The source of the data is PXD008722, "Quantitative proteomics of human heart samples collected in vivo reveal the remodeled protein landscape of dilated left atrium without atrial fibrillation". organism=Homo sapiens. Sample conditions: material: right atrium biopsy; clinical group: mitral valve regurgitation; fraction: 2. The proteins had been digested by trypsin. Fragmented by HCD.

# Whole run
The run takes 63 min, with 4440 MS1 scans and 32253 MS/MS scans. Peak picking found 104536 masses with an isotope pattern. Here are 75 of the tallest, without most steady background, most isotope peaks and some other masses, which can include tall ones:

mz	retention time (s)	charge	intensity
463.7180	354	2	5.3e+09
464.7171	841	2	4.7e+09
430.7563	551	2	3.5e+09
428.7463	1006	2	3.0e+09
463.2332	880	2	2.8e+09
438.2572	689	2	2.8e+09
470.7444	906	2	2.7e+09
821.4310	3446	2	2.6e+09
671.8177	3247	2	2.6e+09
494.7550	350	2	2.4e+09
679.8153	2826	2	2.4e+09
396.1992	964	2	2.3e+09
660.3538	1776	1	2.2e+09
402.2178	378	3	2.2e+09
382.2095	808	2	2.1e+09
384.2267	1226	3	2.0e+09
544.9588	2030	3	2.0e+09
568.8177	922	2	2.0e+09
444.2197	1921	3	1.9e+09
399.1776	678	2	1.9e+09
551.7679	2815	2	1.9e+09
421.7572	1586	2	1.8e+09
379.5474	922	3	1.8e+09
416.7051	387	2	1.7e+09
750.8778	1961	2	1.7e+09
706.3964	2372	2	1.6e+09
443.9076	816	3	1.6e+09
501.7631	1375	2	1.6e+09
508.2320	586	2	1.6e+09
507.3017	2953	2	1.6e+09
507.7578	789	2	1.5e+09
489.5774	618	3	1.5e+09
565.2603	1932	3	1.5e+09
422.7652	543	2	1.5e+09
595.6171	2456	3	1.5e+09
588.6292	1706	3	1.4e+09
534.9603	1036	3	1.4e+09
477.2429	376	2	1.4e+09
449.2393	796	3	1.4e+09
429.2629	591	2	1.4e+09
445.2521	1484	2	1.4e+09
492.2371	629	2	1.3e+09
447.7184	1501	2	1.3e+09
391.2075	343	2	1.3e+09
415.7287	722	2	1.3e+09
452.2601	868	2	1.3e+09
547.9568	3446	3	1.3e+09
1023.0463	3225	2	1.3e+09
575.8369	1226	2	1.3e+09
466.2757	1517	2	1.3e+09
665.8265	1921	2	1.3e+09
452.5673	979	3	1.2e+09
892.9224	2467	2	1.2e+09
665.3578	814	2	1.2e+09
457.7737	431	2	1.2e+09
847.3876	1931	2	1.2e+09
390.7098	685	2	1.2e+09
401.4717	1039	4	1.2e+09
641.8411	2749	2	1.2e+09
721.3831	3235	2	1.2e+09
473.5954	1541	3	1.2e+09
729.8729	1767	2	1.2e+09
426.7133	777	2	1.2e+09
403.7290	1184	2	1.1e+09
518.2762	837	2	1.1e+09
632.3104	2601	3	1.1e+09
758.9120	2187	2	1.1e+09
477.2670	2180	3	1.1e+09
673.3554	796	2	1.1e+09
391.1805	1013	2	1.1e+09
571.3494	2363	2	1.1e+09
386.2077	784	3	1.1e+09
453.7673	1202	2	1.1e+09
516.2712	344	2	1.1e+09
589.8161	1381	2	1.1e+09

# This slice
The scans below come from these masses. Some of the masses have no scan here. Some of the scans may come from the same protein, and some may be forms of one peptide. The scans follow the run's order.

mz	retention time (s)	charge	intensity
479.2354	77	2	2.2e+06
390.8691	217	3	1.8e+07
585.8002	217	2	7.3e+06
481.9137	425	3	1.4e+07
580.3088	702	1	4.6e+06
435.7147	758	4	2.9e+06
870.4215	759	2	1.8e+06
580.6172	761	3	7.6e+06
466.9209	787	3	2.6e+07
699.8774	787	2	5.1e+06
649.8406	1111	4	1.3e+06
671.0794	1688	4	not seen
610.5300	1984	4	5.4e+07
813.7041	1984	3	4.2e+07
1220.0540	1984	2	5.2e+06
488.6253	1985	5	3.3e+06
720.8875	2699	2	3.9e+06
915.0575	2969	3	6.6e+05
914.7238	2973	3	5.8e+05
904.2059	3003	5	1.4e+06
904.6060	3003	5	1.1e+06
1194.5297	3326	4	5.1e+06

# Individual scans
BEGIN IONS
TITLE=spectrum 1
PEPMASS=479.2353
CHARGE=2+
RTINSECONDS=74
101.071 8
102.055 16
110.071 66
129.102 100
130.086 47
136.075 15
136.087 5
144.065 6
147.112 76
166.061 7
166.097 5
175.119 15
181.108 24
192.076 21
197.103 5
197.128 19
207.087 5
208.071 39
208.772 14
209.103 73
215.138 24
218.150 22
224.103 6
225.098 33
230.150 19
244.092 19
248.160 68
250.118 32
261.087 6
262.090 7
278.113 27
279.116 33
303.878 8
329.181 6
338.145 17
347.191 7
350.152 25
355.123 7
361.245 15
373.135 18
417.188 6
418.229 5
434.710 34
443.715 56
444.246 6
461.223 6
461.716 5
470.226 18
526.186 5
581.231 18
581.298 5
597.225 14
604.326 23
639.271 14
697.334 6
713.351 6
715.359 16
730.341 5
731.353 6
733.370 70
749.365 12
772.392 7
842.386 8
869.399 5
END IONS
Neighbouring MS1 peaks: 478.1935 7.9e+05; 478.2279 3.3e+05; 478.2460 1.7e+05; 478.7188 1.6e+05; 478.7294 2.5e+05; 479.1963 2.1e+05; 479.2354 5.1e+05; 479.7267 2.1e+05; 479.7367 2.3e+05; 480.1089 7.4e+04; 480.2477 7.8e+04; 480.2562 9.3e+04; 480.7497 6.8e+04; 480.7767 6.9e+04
Interpreted peaks:
129.102 → y1-H2O
147.112 → y1
733.370 → y6
248.160 → y2
110.071 → imm(H)
443.715 → y7^2+
130.086 → y1-NH3
434.710 → y7-H2O^2+
225.098 → b2
215.138 → int(IT)
604.326 → y5
244.092 → int(EN)
197.128 → int(IT-H2O)
230.150 → y2-H2O
470.226 → p-H2O^2+
373.135 → int(ENE)
102.055 → imm(E)
715.359 → y6-H2O
361.245 → y3
597.225 → b5
355.123 → int(ENE-H2O)
207.087 → b2-H2O
869.399 → y7-NH3
526.186 → int(H(ox)ENE)
197.103 → a2
Likeliest peptide: AH(ox)ENEITK (prob. 75%)
Source protein: Decorin (DCN, P07585), if the peptide is right

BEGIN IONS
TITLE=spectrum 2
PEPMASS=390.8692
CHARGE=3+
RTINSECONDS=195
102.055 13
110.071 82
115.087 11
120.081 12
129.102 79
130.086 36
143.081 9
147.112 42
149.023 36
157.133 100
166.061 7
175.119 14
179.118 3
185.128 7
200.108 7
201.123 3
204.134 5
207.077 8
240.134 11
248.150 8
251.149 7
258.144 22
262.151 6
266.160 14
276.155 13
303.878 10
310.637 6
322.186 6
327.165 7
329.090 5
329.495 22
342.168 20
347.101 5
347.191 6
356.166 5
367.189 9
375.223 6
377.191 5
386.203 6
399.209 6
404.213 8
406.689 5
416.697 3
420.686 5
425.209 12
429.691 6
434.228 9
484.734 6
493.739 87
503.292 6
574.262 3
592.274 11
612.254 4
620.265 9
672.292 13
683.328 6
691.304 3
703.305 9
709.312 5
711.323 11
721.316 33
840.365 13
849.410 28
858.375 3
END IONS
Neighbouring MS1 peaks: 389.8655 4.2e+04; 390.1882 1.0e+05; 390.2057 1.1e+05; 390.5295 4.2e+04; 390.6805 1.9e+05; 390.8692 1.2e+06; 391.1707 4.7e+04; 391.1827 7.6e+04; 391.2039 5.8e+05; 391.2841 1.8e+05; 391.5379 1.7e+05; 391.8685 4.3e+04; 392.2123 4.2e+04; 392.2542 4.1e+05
Interpreted peaks:
157.133 → a2
493.739 → y8^2+
110.071 → imm(H)
129.102 → y1-H2O
147.112 → y1
130.086 → y1-NH3
721.316 → y6
849.410 → y7
258.144 → y2-H2O
329.495 → y8^3+
266.160 → int(HK)
102.055 → imm(E)
276.155 → y2
425.209 → y7^2+
592.274 → y5
703.305 → y6-H2O
367.189 → y9^3+
251.149 → int(IH)
185.128 → b2
322.186 → b3
484.734 → y8-H2O^2+
375.223 → y3
347.101 → int(EGC(cam))
329.090 → int(EGC(cam)-H2O)
416.697 → y7-NH3^2+
574.262 → y5-H2O
Likeliest peptide: AIHKEGC(cam)VEK (prob. 99%)
Source protein: CD63 antigen (CD63, P08962)

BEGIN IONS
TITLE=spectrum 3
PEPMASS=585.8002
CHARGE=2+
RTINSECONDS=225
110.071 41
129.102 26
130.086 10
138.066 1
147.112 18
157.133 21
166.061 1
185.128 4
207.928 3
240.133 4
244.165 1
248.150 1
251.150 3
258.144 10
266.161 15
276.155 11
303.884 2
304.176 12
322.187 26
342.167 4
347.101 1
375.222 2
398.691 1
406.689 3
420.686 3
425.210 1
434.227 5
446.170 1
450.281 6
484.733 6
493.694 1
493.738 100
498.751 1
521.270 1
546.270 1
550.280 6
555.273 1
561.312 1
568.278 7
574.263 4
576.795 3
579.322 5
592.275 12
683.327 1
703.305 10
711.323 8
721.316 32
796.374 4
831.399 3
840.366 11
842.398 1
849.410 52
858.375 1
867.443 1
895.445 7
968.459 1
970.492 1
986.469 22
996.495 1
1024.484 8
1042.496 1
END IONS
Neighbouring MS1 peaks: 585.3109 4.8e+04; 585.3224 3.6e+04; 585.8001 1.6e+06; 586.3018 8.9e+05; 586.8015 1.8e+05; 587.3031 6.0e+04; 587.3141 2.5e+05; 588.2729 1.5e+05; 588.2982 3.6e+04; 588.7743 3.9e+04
The same neutral mass as scan 2, at another charge and at about the same time. The peaks in common include that scan's y1, y2, y3, y5, y6, y7, y7^2+ and y8^2+.
Interpreted peaks:
493.738 → y8^2+
849.410 → y7
110.071 → imm(H)
721.316 → y6
129.102 → y1-H2O
322.187 → b3
986.469 → y8
157.133 → a2
147.112 → y1
266.161 → int(HK)
304.176 → b3-H2O
592.275 → y5
276.155 → y2
258.144 → y2-H2O
703.305 → y6-H2O
130.086 → y1-NH3
1024.484 → b9
895.445 → b8
550.280 → y9^2+
484.733 → y8-H2O^2+
450.281 → b4
579.322 → b5
574.263 → y5-H2O
796.374 → b7
185.128 → b2
576.795 → p-H2O^2+
251.150 → int(IH)
831.399 → y7-H2O
375.222 → y3
347.101 → int(EGC(cam))
968.459 → y8-H2O
425.210 → y7^2+
446.170 → int(EGC(cam)V)
867.443 → a8
996.495 → a9
561.312 → b5-H2O
398.691 → b7^2+
Likeliest peptide: AIHKEGC(cam)VEK (prob. 99%)
Source protein: CD63 antigen (CD63, P08962)

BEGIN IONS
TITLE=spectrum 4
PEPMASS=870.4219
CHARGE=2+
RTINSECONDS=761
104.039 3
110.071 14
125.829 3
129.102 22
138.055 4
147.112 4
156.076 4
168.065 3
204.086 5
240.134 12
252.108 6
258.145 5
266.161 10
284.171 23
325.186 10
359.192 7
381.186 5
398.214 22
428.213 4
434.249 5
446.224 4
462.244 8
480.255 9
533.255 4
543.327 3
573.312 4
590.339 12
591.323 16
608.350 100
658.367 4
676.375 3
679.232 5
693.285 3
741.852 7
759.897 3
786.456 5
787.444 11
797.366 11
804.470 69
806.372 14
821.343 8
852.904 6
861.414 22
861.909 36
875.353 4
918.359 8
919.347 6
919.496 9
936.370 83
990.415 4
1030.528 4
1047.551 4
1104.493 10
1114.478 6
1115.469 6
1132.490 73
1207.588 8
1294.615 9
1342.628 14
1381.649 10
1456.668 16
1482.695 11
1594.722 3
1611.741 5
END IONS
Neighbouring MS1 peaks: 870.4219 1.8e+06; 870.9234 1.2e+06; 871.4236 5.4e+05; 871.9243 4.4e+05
Interpreted peaks:
608.350 → y5
936.370 → b8
1132.490 → b10
804.470 → y7
861.909 → p-NH3^2+
284.171 → y2
398.214 → y3
129.102 → y1-H2O
861.414 → p-H2O^2+
1456.668 → b13
591.323 → y5-NH3
1342.628 → b12
806.372 → y14^2+
110.071 → imm(H)
240.134 → b2-H2O
1482.695 → y13
787.444 → y7-NH3
797.366 → b14^2+
266.161 → y2-H2O
1381.649 → y12
325.186 → int(PIN)
1104.493 → a10
919.496 → y8
1294.615 → y11
462.244 → int(PINH)
821.343 → b7
918.359 → b8-H2O
1207.588 → y10
359.192 → b3
741.852 → y13^2+
252.108 → int(NH)
1115.469 → b10-NH3
1114.478 → b10-H2O
919.347 → b8-NH3
1611.741 → y14
381.186 → y3-NH3
258.145 → b2
1030.528 → y9-NH3
658.367 → int(PVPINH)
1047.551 → y9
147.112 → y1
533.255 → b5
446.224 → b4
428.213 → b4-H2O
693.285 → b6
1594.722 → y14-NH3
Likeliest peptide: KETSSC(cam)QDPVPINHK (prob. 99%)
Source protein: A-kinase anchor protein SPHKAP (SPHKAP, Q2M3C7)

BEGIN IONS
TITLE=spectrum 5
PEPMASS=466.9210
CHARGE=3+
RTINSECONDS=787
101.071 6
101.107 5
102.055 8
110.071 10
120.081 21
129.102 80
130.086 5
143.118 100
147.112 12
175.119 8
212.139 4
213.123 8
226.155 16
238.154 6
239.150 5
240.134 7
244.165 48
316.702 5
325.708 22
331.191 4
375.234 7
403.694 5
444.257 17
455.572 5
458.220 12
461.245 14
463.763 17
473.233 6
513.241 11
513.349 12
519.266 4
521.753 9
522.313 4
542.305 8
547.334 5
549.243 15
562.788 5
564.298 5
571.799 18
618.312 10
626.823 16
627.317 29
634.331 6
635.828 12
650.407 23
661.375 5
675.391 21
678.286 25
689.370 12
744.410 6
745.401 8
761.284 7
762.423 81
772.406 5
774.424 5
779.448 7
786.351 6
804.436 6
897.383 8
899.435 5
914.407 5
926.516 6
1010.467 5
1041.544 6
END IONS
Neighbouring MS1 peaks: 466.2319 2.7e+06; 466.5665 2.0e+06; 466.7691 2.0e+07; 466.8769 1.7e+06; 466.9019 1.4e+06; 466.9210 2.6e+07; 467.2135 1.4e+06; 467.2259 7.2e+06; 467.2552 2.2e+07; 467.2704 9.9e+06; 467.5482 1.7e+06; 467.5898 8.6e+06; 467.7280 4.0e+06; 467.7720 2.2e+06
Interpreted peaks:
762.423 → y6-NH3
129.102 → y1-H2O
244.165 → y2
627.317 → y10-NH3^2+
650.407 → y5
325.708 → y5^2+
120.081 → b2-H2O^2+
571.799 → y9^2+
463.763 → y7^2+
226.155 → y2-H2O
626.823 → b10^2+
461.245 → p-NH3^3+
513.349 → y4
147.112 → y1
635.828 → y10^2+
513.241 → b8-NH3^2+
618.312 → b10-NH3^2+
110.071 → imm(H)
521.753 → b8^2+
102.055 → imm(E)
240.134 → b2-NH3
779.448 → y6
1041.544 → y8
473.233 → b4
926.516 → y7
101.071 → imm(Q)
239.150 → b2-H2O
130.086 → y1-NH3
101.107 → a1
Likeliest peptide: KQTDFEHRIPK (prob. 99%)
Source protein: ATP-dependent 6-phosphofructokinase, platelet type (PFKP, Q01813)

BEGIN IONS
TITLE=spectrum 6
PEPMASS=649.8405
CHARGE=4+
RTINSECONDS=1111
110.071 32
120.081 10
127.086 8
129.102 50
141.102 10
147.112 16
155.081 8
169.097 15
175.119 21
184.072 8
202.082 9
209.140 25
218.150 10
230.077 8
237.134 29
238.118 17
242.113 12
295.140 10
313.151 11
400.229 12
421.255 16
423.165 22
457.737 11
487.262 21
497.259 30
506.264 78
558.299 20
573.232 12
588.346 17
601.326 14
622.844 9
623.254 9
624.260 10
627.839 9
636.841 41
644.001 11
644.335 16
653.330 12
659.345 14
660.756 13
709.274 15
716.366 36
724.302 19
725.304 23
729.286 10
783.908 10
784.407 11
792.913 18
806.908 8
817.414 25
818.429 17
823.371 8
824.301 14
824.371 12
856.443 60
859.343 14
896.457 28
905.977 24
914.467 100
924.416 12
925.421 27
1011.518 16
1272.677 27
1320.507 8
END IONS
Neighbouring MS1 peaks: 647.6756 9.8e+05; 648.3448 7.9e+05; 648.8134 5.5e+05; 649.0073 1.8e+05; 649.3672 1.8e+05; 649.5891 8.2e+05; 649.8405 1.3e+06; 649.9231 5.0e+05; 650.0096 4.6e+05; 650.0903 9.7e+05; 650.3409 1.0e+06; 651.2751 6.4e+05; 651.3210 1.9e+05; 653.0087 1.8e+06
Interpreted peaks:
914.467 → y9
506.264 → y10^2+
636.841 → b12^2+
716.366 → y7
497.259 → y10-H2O^2+
896.457 → y9-H2O
1272.677 → b12
817.414 → y8
487.262 → y4
175.119 → y1
558.299 → y5
792.913 → b16^2+
1011.518 → y10
169.097 → int(AP)
659.345 → y6
601.326 → b11^2+
400.229 → y3
653.330 → y14-H2O^2+
242.113 → int(SGP)
313.151 → int(SPQ)
784.407 → b16-NH3^2+
457.737 → y9^2+
783.908 → b16-H2O^2+
295.140 → int(SPQ-H2O)
141.102 → int(AP-CO)
627.839 → b12-H2O^2+
127.086 → int(GP-CO)
155.081 → int(GP)
Likeliest peptide: KILKGQSESTEAPASGPPTGTASPQR isolated at M+1 (prob. 90%)
Source protein: A-kinase anchor protein SPHKAP (SPHKAP, Q2M3C7)

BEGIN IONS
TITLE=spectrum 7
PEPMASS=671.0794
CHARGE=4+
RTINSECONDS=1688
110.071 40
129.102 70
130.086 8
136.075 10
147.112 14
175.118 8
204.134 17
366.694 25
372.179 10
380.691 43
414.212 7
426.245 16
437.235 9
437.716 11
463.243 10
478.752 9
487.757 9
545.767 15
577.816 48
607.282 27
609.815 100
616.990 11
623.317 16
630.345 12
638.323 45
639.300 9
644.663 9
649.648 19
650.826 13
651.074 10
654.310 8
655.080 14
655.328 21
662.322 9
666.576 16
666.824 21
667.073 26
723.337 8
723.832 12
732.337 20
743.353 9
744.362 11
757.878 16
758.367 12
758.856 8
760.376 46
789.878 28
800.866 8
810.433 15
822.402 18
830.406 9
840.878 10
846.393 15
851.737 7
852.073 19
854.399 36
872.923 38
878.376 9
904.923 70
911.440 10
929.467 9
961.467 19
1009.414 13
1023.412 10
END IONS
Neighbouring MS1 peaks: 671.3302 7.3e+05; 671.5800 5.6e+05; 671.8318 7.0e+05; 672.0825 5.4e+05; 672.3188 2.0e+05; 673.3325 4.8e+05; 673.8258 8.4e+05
Interpreted peaks:
609.815 → y10^2+
904.923 → y16^2+
129.102 → y1-H2O
577.816 → y10-CH4SO^2+
760.376 → b5
380.691 → b5^2+
110.071 → imm(H)
872.923 → y16-CH4SO^2+
854.399 → y15^2+
789.878 → y14^2+
667.073 → p-NH3^4+ M+1
655.328 → p-CH4SO^4+ M+1
666.824 → p-NH3^4+
732.337 → b12^2+
852.073 → y21^3+ M+1
961.467 → y17^2+
822.402 → y15-CH4SO^2+
757.878 → y14-CH4SO^2+
623.317 → b4
666.576 → p-H2O^4+
147.112 → y1
655.080 → p-CH4SO^4+
723.832 → b12-NH3^2+
136.075 → imm(Y)
372.179 → b5-NH3^2+
662.322 → y5
487.757 → b7^2+
437.235 → b6^2+
743.353 → b5-NH3
929.467 → y17-CH4SO^2+
478.752 → b7-H2O^2+
723.337 → b12-H2O^2+
130.086 → y1-NH3
851.737 → y21^3+
414.212 → int(IYH)
Likeliest peptide: KW(diox)IYHLTEGSTDLRTEGRPDM(ox)K (prob. 35%)
Source protein: Apolipoprotein M (APOM, O95445), if the peptide is right

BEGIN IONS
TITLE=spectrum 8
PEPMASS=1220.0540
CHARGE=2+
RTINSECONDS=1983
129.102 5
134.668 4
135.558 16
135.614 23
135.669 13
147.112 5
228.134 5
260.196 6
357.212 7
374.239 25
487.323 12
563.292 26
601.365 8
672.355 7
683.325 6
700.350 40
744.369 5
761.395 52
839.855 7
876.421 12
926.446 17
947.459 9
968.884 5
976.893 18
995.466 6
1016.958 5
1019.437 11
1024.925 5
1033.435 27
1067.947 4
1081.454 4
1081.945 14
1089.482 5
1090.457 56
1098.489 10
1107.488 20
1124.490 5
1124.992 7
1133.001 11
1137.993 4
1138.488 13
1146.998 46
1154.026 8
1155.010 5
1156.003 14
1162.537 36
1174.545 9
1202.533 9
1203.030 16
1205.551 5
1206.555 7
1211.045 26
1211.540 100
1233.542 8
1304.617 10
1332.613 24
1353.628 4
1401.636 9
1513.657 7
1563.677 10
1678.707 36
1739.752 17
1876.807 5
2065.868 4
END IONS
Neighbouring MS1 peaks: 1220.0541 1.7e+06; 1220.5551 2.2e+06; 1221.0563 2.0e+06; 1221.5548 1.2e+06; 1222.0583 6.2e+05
Interpreted peaks:
1211.540 → p-NH3^2+
1090.457 → b17^2+
761.395 → y6
1146.998 → b18^2+
700.350 → b5
1678.707 → b13
1162.537 → y18^2+
1033.435 → b16^2+
563.292 → b4
1211.045 → p-H2O^2+
374.239 → y3
1332.613 → b10
1107.488 → y9
976.893 → b15^2+
926.446 → b7
1739.752 → y14
1081.945 → b17-NH3^2+
1138.488 → b18-NH3^2+
487.323 → y4
876.421 → y7
1563.677 → b12
1098.489 → y17^2+
1304.617 → a10
947.459 → y8
601.365 → y5
1154.026 → y18-NH3^2+
1233.542 → b9
1513.657 → y12
672.355 → a5
1206.555 → y10
839.855 → b13^2+
357.212 → y3-NH3
683.325 → b5-NH3
260.196 → y2
1024.925 → b16-NH3^2+
1876.807 → y15
1089.482 → y9-H2O
147.112 → y1
744.369 → y6-NH3
1016.958 → y16^2+
1205.551 → a9
228.134 → int(NL)
129.102 → y1-H2O
1353.628 → y11
2065.868 → b16
1081.454 → b17-H2O^2+
1137.993 → b18-H2O^2+
Likeliest peptide: DKYRHPEC(cam)FVC(cam)ADC(cam)NLNLK (prob. 99%)
Source protein: Isoform 2 of PDZ and LIM domain protein 3 (PDLIM3, Q53GG5-2) (or a close relative)

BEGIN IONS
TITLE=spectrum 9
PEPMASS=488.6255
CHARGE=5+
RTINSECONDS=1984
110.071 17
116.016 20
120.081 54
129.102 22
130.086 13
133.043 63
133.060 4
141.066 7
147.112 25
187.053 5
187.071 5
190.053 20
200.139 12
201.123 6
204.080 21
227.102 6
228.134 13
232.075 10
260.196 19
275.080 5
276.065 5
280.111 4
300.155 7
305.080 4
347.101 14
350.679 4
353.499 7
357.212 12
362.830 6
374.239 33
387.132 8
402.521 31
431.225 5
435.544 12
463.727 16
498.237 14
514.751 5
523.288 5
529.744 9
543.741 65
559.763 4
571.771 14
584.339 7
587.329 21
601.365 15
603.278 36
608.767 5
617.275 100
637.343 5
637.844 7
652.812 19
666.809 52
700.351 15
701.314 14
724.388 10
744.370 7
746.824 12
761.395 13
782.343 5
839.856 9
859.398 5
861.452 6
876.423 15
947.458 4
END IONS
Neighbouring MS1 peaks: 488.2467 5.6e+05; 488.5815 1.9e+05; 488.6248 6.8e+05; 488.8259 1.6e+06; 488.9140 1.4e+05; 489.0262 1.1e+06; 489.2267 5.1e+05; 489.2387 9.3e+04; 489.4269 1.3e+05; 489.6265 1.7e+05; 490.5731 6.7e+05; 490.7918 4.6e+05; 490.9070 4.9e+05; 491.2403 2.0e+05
Same neutral mass as scan 8, in a different charge state and at about the same time. The peaks in common include that scan's b13^2+, y1, y2, y3, y5, y6, y7 and y8.
Interpreted peaks:
617.275 → b9^2+
543.741 → b8^2+
133.043 → imm(C(cam))
120.081 → imm(F)
666.809 → b10^2+
374.239 → y3
147.112 → y1
129.102 → y1-H2O
204.080 → int(C(cam)A-CO)
260.196 → y2
110.071 → imm(H)
463.727 → b7^2+
601.365 → y5
700.351 → b5
876.423 → y7
347.101 → int(C(cam)AD)
130.086 → y1-NH3
228.134 → int(NL)
761.395 → y6
746.824 → b11^2+
200.139 → int(NL-CO)
357.212 → y3-NH3
232.075 → int(C(cam)A)
839.856 → b13^2+
387.132 → int(PEC(cam))
744.370 → y6-NH3
584.339 → y5-NH3
227.102 → b2-NH3
362.830 → b8^3+
859.398 → y7-NH3
275.080 → int(C(cam)N)
187.071 → int(AD)
782.343 → b12^2+
608.767 → b9-NH3^2+
276.065 → int(DC(cam))
947.458 → y8
350.679 → b5^2+
Likeliest peptide: DKYRHPEC(cam)FVC(cam)ADC(cam)NLNLK (prob. 99%)
Source protein: Isoform 2 of PDZ and LIM domain protein 3 (PDLIM3, Q53GG5-2) (or a close relative)

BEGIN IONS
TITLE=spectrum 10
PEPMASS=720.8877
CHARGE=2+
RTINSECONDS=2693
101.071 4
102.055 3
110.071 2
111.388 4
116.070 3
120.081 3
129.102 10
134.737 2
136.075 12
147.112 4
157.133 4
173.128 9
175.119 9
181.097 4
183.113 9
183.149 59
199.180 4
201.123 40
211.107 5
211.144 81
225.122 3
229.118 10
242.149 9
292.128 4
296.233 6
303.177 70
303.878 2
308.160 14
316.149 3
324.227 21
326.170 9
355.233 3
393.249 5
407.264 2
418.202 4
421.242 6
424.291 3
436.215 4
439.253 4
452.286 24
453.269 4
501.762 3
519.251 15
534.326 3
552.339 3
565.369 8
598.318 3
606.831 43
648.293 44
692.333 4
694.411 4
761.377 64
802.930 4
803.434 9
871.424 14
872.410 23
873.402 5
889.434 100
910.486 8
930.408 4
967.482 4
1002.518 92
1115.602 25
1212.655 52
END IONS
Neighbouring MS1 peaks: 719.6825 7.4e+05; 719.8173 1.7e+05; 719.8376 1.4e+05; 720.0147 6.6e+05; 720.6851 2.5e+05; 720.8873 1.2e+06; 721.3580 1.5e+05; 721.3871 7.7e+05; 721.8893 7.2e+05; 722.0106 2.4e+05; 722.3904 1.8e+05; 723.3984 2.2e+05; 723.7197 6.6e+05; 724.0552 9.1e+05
Interpreted peaks:
889.434 → y7
1002.518 → y8
211.144 → int(PL)
303.177 → y2
761.377 → y6
183.149 → int(PL-CO)
1212.655 → y10
648.293 → y5
606.831 → y10^2+
201.123 → a2
1115.602 → y9
452.286 → int(PLIQ)
872.410 → y7-NH3
324.227 → int(PLI)
519.251 → y4
871.424 → y7-H2O
308.160 → b3-H2O
229.118 → b2
175.119 → y1
242.149 → int(IQ)
326.170 → b3
565.369 → int(PLIQI)
421.242 → b4-H2O
211.107 → b2-H2O
436.215 → y7-H2O^2+
101.071 → imm(Q)
439.253 → b4
418.202 → y3
694.411 → int(PLIQIE)
102.055 → a1
501.762 → y8^2+
355.233 → int(LIQ)
552.339 → b5
598.318 → y10-NH3^2+
534.326 → b5-H2O
Likeliest peptide: EVPLIQIETDQR (prob. 99%)
Source protein: A-kinase anchor protein SPHKAP (SPHKAP, Q2M3C7)

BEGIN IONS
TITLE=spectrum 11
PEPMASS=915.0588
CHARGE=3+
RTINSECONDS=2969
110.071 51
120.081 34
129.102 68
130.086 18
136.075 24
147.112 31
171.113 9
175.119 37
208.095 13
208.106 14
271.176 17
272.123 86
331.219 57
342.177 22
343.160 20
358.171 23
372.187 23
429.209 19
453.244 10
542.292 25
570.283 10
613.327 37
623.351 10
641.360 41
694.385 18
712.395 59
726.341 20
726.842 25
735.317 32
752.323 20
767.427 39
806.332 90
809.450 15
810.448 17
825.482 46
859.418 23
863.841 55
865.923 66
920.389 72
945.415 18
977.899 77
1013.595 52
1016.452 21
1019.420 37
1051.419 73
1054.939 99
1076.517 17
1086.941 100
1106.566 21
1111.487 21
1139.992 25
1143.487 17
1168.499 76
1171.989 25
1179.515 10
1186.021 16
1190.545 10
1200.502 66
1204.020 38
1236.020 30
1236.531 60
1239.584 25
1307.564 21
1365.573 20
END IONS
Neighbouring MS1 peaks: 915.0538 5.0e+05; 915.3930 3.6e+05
Interpreted peaks:
1086.941 → y18^2+
1054.939 → y18-CH4SO^2+
806.332 → y13^2+
272.123 → b3
977.899 → y16^2+
1168.499 → y21-CH4SO^2+
1051.419 → y17^2+
920.389 → y15^2+
1200.502 → y21^2+
1236.531 → y22^2+ M+1
331.219 → y2
863.841 → y14^2+
1204.020 → y22-CH4SO^2+
1019.420 → y17-CH4SO^2+
175.119 → y1
735.317 → y5
1236.020 → y22^2+
1139.992 → y20-CH4SO^2+
1171.989 → y20^2+
542.292 → a7
1111.487 → y19-CH4SO^2+
343.160 → b4
1143.487 → y19^2+
570.283 → b7
Likeliest peptide: GDVAGGLAM(ox)DIDNC(cam)SVMAVDC(cam)EDRR isolated at M+1 (prob. 99%)
Source protein: DCC-interacting protein 13-alpha (APPL1, Q9UKG1)

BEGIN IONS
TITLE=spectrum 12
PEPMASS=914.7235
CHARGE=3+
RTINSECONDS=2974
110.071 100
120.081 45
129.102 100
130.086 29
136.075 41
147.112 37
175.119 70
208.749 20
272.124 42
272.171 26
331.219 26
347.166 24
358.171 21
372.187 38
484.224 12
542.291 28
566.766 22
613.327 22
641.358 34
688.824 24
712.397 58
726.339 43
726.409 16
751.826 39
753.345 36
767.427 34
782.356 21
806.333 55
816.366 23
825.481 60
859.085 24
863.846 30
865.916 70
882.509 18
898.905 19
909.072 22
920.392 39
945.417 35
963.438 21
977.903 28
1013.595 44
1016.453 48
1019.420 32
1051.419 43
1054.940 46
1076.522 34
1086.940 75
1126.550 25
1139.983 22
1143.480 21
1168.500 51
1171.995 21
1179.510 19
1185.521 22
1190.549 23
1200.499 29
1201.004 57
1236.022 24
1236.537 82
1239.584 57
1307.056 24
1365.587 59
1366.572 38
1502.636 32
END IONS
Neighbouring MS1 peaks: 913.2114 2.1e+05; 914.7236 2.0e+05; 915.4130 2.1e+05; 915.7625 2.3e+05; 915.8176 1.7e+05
Interpreted peaks:
1086.940 → y18^2+
175.119 → y1
1201.004 → y21^2+ M+1
806.333 → y13^2+
1168.500 → y21-CH4SO^2+
1054.940 → y18-CH4SO^2+
1051.419 → y17^2+
272.124 → b3
920.392 → y15^2+
1019.420 → y17-CH4SO^2+
863.846 → y14^2+
1200.499 → y21^2+
977.903 → y16^2+
331.219 → y2
1236.022 → y22^2+
1171.995 → y20^2+
1143.480 → y19^2+
Likeliest peptide: GDVAGGLAM(ox)DIDNC(cam)SVMAVDC(cam)EDRR (prob. 99%)
Source protein: DCC-interacting protein 13-alpha (APPL1, Q9UKG1)

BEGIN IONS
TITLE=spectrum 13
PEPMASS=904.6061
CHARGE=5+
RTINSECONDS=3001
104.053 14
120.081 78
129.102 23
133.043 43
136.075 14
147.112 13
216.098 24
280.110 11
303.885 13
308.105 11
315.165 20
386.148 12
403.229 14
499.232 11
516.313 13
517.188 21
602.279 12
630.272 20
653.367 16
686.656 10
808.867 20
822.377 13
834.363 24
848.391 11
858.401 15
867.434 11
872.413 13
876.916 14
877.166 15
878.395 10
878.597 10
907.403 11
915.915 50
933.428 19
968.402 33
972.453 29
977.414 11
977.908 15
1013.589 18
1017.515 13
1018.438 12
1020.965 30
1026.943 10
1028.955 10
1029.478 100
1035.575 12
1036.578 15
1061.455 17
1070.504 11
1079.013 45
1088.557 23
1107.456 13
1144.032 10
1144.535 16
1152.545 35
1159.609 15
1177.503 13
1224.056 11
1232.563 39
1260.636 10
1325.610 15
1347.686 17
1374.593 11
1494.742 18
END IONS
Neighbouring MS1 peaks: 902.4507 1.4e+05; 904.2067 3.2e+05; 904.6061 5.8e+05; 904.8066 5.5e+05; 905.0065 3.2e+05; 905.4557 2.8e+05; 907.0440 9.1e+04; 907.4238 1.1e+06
Interpreted peaks:
1029.478 → y17^2+
120.081 → imm(F)
915.915 → y15^2+
1079.013 → y18^2+
133.043 → imm(C(cam))
1232.563 → y20^2+
1152.545 → y19^2+
968.402 → b17-H2O^2+
1020.965 → y17-NH3^2+
972.453 → y16^2+
834.363 → b7
129.102 → y1-H2O
517.188 → b4
808.867 → y13^2+
630.272 → b5
933.428 → b8
1144.535 → y19-NH3^2+ M+1
653.367 → y5
977.908 → b17^2+ M+1
1325.610 → y22^2+
858.401 → y14^2+
104.053 → imm(M)
403.229 → y3
147.112 → y1
1177.503 → b10
516.313 → y4
1018.438 → b18-NH3^2+
386.148 → int(PC(cam)Q)
602.279 → a5
280.110 → int(C(cam)F-CO)
499.232 → int(PC(cam)QI)
1224.056 → y20-NH3^2+
1070.504 → y18-NH3^2+
977.414 → b17^2+
308.105 → int(C(cam)F)
907.403 → y15-NH3^2+
1374.593 → y11
1026.943 → b18^2+
1144.032 → y19-NH3^2+
686.656 → y17^3+
Likeliest peptide: MPC(cam)QIGFVEDKSENC(cam)ASVC(cam)FVNLDVNKDEC(cam)STEHLQQK isolated at M+3 (prob. 98%)
Source protein: A-kinase anchor protein SPHKAP (SPHKAP, Q2M3C7)

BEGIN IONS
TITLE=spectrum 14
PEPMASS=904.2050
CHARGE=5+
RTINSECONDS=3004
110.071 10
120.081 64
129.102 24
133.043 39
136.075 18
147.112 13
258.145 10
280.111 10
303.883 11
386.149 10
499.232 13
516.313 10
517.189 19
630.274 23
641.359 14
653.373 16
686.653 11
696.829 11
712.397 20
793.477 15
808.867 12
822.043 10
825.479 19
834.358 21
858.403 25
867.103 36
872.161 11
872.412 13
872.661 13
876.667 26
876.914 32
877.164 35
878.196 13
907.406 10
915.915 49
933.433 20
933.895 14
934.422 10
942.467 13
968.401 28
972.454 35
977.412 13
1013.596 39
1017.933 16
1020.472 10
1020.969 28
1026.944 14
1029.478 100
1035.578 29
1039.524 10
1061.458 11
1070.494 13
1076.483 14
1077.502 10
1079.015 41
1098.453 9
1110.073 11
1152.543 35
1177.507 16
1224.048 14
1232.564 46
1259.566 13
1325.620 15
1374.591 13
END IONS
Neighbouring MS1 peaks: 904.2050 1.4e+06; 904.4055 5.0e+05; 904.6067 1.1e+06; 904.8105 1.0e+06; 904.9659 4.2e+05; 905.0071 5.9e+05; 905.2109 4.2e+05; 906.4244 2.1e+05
Interpreted peaks:
1029.478 → y17^2+
120.081 → imm(F)
915.915 → y15^2+
1232.564 → y20^2+
1079.015 → y18^2+
133.043 → imm(C(cam))
972.454 → y16^2+
1152.543 → y19^2+
968.401 → b17-H2O^2+
1020.969 → y17-NH3^2+
858.403 → y14^2+
129.102 → y1-H2O
630.274 → b5
834.358 → b7
933.433 → b8
517.189 → b4
1017.933 → b18-H2O^2+
653.373 → y5
1177.507 → b10
1325.620 → y22^2+
1026.944 → b18^2+
933.895 → b16^2+
1224.048 → y20-NH3^2+
1259.566 → y10
499.232 → int(PC(cam)QI)
1374.591 → y11
147.112 → y1
1070.494 → y18-NH3^2+
977.412 → b17^2+
808.867 → y13^2+
686.653 → y17^3+
822.043 → y20^3+
386.149 → int(PC(cam)Q)
258.145 → y2-NH3
110.071 → imm(H)
516.313 → y4
1020.472 → y17-H2O^2+
907.406 → y15-NH3^2+
1098.453 → b19-NH3^2+
Likeliest peptide: MPC(cam)QIGFVEDKSENC(cam)ASVC(cam)FVNLDVNKDEC(cam)STEHLQQK isolated at M+1 (prob. 99%)
Source protein: A-kinase anchor protein SPHKAP (SPHKAP, Q2M3C7)

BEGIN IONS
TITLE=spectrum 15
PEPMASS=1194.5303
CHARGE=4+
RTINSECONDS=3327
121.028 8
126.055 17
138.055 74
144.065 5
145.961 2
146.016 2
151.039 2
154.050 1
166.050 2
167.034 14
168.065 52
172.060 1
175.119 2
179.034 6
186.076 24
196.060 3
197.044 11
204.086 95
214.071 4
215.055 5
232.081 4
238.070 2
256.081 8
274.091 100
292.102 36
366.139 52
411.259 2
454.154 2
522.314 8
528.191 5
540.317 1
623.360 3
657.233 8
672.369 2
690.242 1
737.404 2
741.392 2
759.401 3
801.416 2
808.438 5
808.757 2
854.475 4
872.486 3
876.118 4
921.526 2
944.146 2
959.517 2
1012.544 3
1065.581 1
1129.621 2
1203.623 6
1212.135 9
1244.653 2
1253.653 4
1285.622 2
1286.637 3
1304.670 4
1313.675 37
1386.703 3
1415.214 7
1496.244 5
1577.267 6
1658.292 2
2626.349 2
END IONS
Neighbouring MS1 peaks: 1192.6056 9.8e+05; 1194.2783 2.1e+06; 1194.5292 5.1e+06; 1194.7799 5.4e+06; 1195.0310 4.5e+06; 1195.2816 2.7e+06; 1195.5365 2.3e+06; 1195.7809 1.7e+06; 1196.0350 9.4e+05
Interpreted peaks: no assignments
Likeliest peptide: unassigned

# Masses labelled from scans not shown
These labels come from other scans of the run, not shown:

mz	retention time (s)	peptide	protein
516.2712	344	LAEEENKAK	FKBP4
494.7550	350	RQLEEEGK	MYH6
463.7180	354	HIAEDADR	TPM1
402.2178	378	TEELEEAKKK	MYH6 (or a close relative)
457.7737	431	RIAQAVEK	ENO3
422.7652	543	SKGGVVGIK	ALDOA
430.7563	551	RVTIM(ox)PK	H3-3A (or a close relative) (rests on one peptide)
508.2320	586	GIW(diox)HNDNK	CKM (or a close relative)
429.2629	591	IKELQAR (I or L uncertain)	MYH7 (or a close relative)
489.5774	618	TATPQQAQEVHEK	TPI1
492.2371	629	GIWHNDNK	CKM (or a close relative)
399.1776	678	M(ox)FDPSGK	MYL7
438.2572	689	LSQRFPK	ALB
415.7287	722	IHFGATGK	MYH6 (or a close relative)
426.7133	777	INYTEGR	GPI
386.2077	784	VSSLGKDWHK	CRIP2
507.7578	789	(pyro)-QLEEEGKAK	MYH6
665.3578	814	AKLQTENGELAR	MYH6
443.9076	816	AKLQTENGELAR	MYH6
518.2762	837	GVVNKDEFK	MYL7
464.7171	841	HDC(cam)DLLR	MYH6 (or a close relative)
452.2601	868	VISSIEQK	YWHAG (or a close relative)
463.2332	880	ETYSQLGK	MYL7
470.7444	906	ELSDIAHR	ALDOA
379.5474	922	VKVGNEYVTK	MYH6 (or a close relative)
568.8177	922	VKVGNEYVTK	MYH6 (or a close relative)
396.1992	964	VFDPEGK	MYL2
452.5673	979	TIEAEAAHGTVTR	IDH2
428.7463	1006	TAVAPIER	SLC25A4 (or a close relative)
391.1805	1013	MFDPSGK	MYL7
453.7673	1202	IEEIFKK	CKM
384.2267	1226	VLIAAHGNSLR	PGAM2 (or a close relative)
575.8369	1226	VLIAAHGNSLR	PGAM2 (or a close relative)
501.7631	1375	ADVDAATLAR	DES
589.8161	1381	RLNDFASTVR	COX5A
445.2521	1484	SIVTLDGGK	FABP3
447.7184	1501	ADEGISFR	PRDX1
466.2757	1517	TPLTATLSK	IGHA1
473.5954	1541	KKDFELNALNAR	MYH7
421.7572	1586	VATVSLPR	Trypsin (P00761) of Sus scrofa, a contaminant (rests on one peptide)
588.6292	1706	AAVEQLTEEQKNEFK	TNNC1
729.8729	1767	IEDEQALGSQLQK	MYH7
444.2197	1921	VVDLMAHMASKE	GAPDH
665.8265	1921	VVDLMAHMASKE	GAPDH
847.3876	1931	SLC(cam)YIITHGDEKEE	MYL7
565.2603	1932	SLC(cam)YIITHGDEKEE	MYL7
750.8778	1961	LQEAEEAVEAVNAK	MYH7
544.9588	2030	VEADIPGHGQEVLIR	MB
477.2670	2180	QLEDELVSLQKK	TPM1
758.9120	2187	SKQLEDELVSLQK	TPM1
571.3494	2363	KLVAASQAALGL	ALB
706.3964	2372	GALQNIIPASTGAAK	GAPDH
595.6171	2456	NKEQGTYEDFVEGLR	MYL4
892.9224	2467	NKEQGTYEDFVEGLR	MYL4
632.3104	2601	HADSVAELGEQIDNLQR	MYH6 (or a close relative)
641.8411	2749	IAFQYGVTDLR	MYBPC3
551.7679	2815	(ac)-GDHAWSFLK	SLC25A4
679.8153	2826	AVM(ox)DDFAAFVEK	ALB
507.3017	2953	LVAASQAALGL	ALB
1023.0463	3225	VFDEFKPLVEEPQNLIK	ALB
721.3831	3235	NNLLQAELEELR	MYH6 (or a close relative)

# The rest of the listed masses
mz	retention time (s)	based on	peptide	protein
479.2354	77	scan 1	AH(ox)ENEITK (uncertain)	DCN, if the peptide is right
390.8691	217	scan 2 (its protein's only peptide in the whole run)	AIHKEGC(cam)VEK	CD63 (rests on one peptide)
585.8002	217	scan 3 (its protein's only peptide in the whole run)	AIHKEGC(cam)VEK	CD63 (rests on one peptide)
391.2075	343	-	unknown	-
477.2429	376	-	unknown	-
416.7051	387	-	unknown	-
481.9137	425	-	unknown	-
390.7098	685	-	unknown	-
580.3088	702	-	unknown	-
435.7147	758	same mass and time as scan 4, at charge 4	KETSSC(cam)QDPVPINHK	SPHKAP
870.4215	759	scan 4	KETSSC(cam)QDPVPINHK	SPHKAP
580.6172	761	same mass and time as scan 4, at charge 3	KETSSC(cam)QDPVPINHK	SPHKAP
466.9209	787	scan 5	KQTDFEHRIPK	PFKP
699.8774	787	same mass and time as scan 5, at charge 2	KQTDFEHRIPK	PFKP
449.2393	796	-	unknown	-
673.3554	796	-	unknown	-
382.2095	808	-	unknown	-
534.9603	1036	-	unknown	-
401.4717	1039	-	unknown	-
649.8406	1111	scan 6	KILKGQSESTEAPASGPPTGTASPQR isolated at M+1	SPHKAP
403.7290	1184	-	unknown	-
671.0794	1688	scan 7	KW(diox)IYHLTEGSTDLRTEGRPDM(ox)K (only a guess)	APOM, if the peptide is right
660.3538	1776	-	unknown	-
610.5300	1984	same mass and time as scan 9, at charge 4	DKYRHPEC(cam)FVC(cam)ADC(cam)NLNLK	PDLIM3 (or a close relative)
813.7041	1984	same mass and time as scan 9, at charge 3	DKYRHPEC(cam)FVC(cam)ADC(cam)NLNLK	PDLIM3 (or a close relative)
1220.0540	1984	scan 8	DKYRHPEC(cam)FVC(cam)ADC(cam)NLNLK	PDLIM3 (or a close relative)
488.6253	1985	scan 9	DKYRHPEC(cam)FVC(cam)ADC(cam)NLNLK	PDLIM3 (or a close relative)
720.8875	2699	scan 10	EVPLIQIETDQR	SPHKAP
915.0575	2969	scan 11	GDVAGGLAM(ox)DIDNC(cam)SVMAVDC(cam)EDRR isolated at M+1	APPL1
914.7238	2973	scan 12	GDVAGGLAM(ox)DIDNC(cam)SVMAVDC(cam)EDRR	APPL1
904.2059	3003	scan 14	MPC(cam)QIGFVEDKSENC(cam)ASVC(cam)FVNLDVNKDEC(cam)STEHLQQK isolated at M+1	SPHKAP
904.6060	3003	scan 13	MPC(cam)QIGFVEDKSENC(cam)ASVC(cam)FVNLDVNKDEC(cam)STEHLQQK isolated at M+3	SPHKAP
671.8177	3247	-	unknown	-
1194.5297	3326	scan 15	unknown	-
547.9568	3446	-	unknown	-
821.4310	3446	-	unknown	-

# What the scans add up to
- Scans 4, 6, 10, 13 and 14: 4 peptides of A-kinase anchor protein SPHKAP (SPHKAP, Q2M3C7). These scans cover residues 66-103, 1403-1417, 1425-1436 and 1581-1606 of its 1700 residues.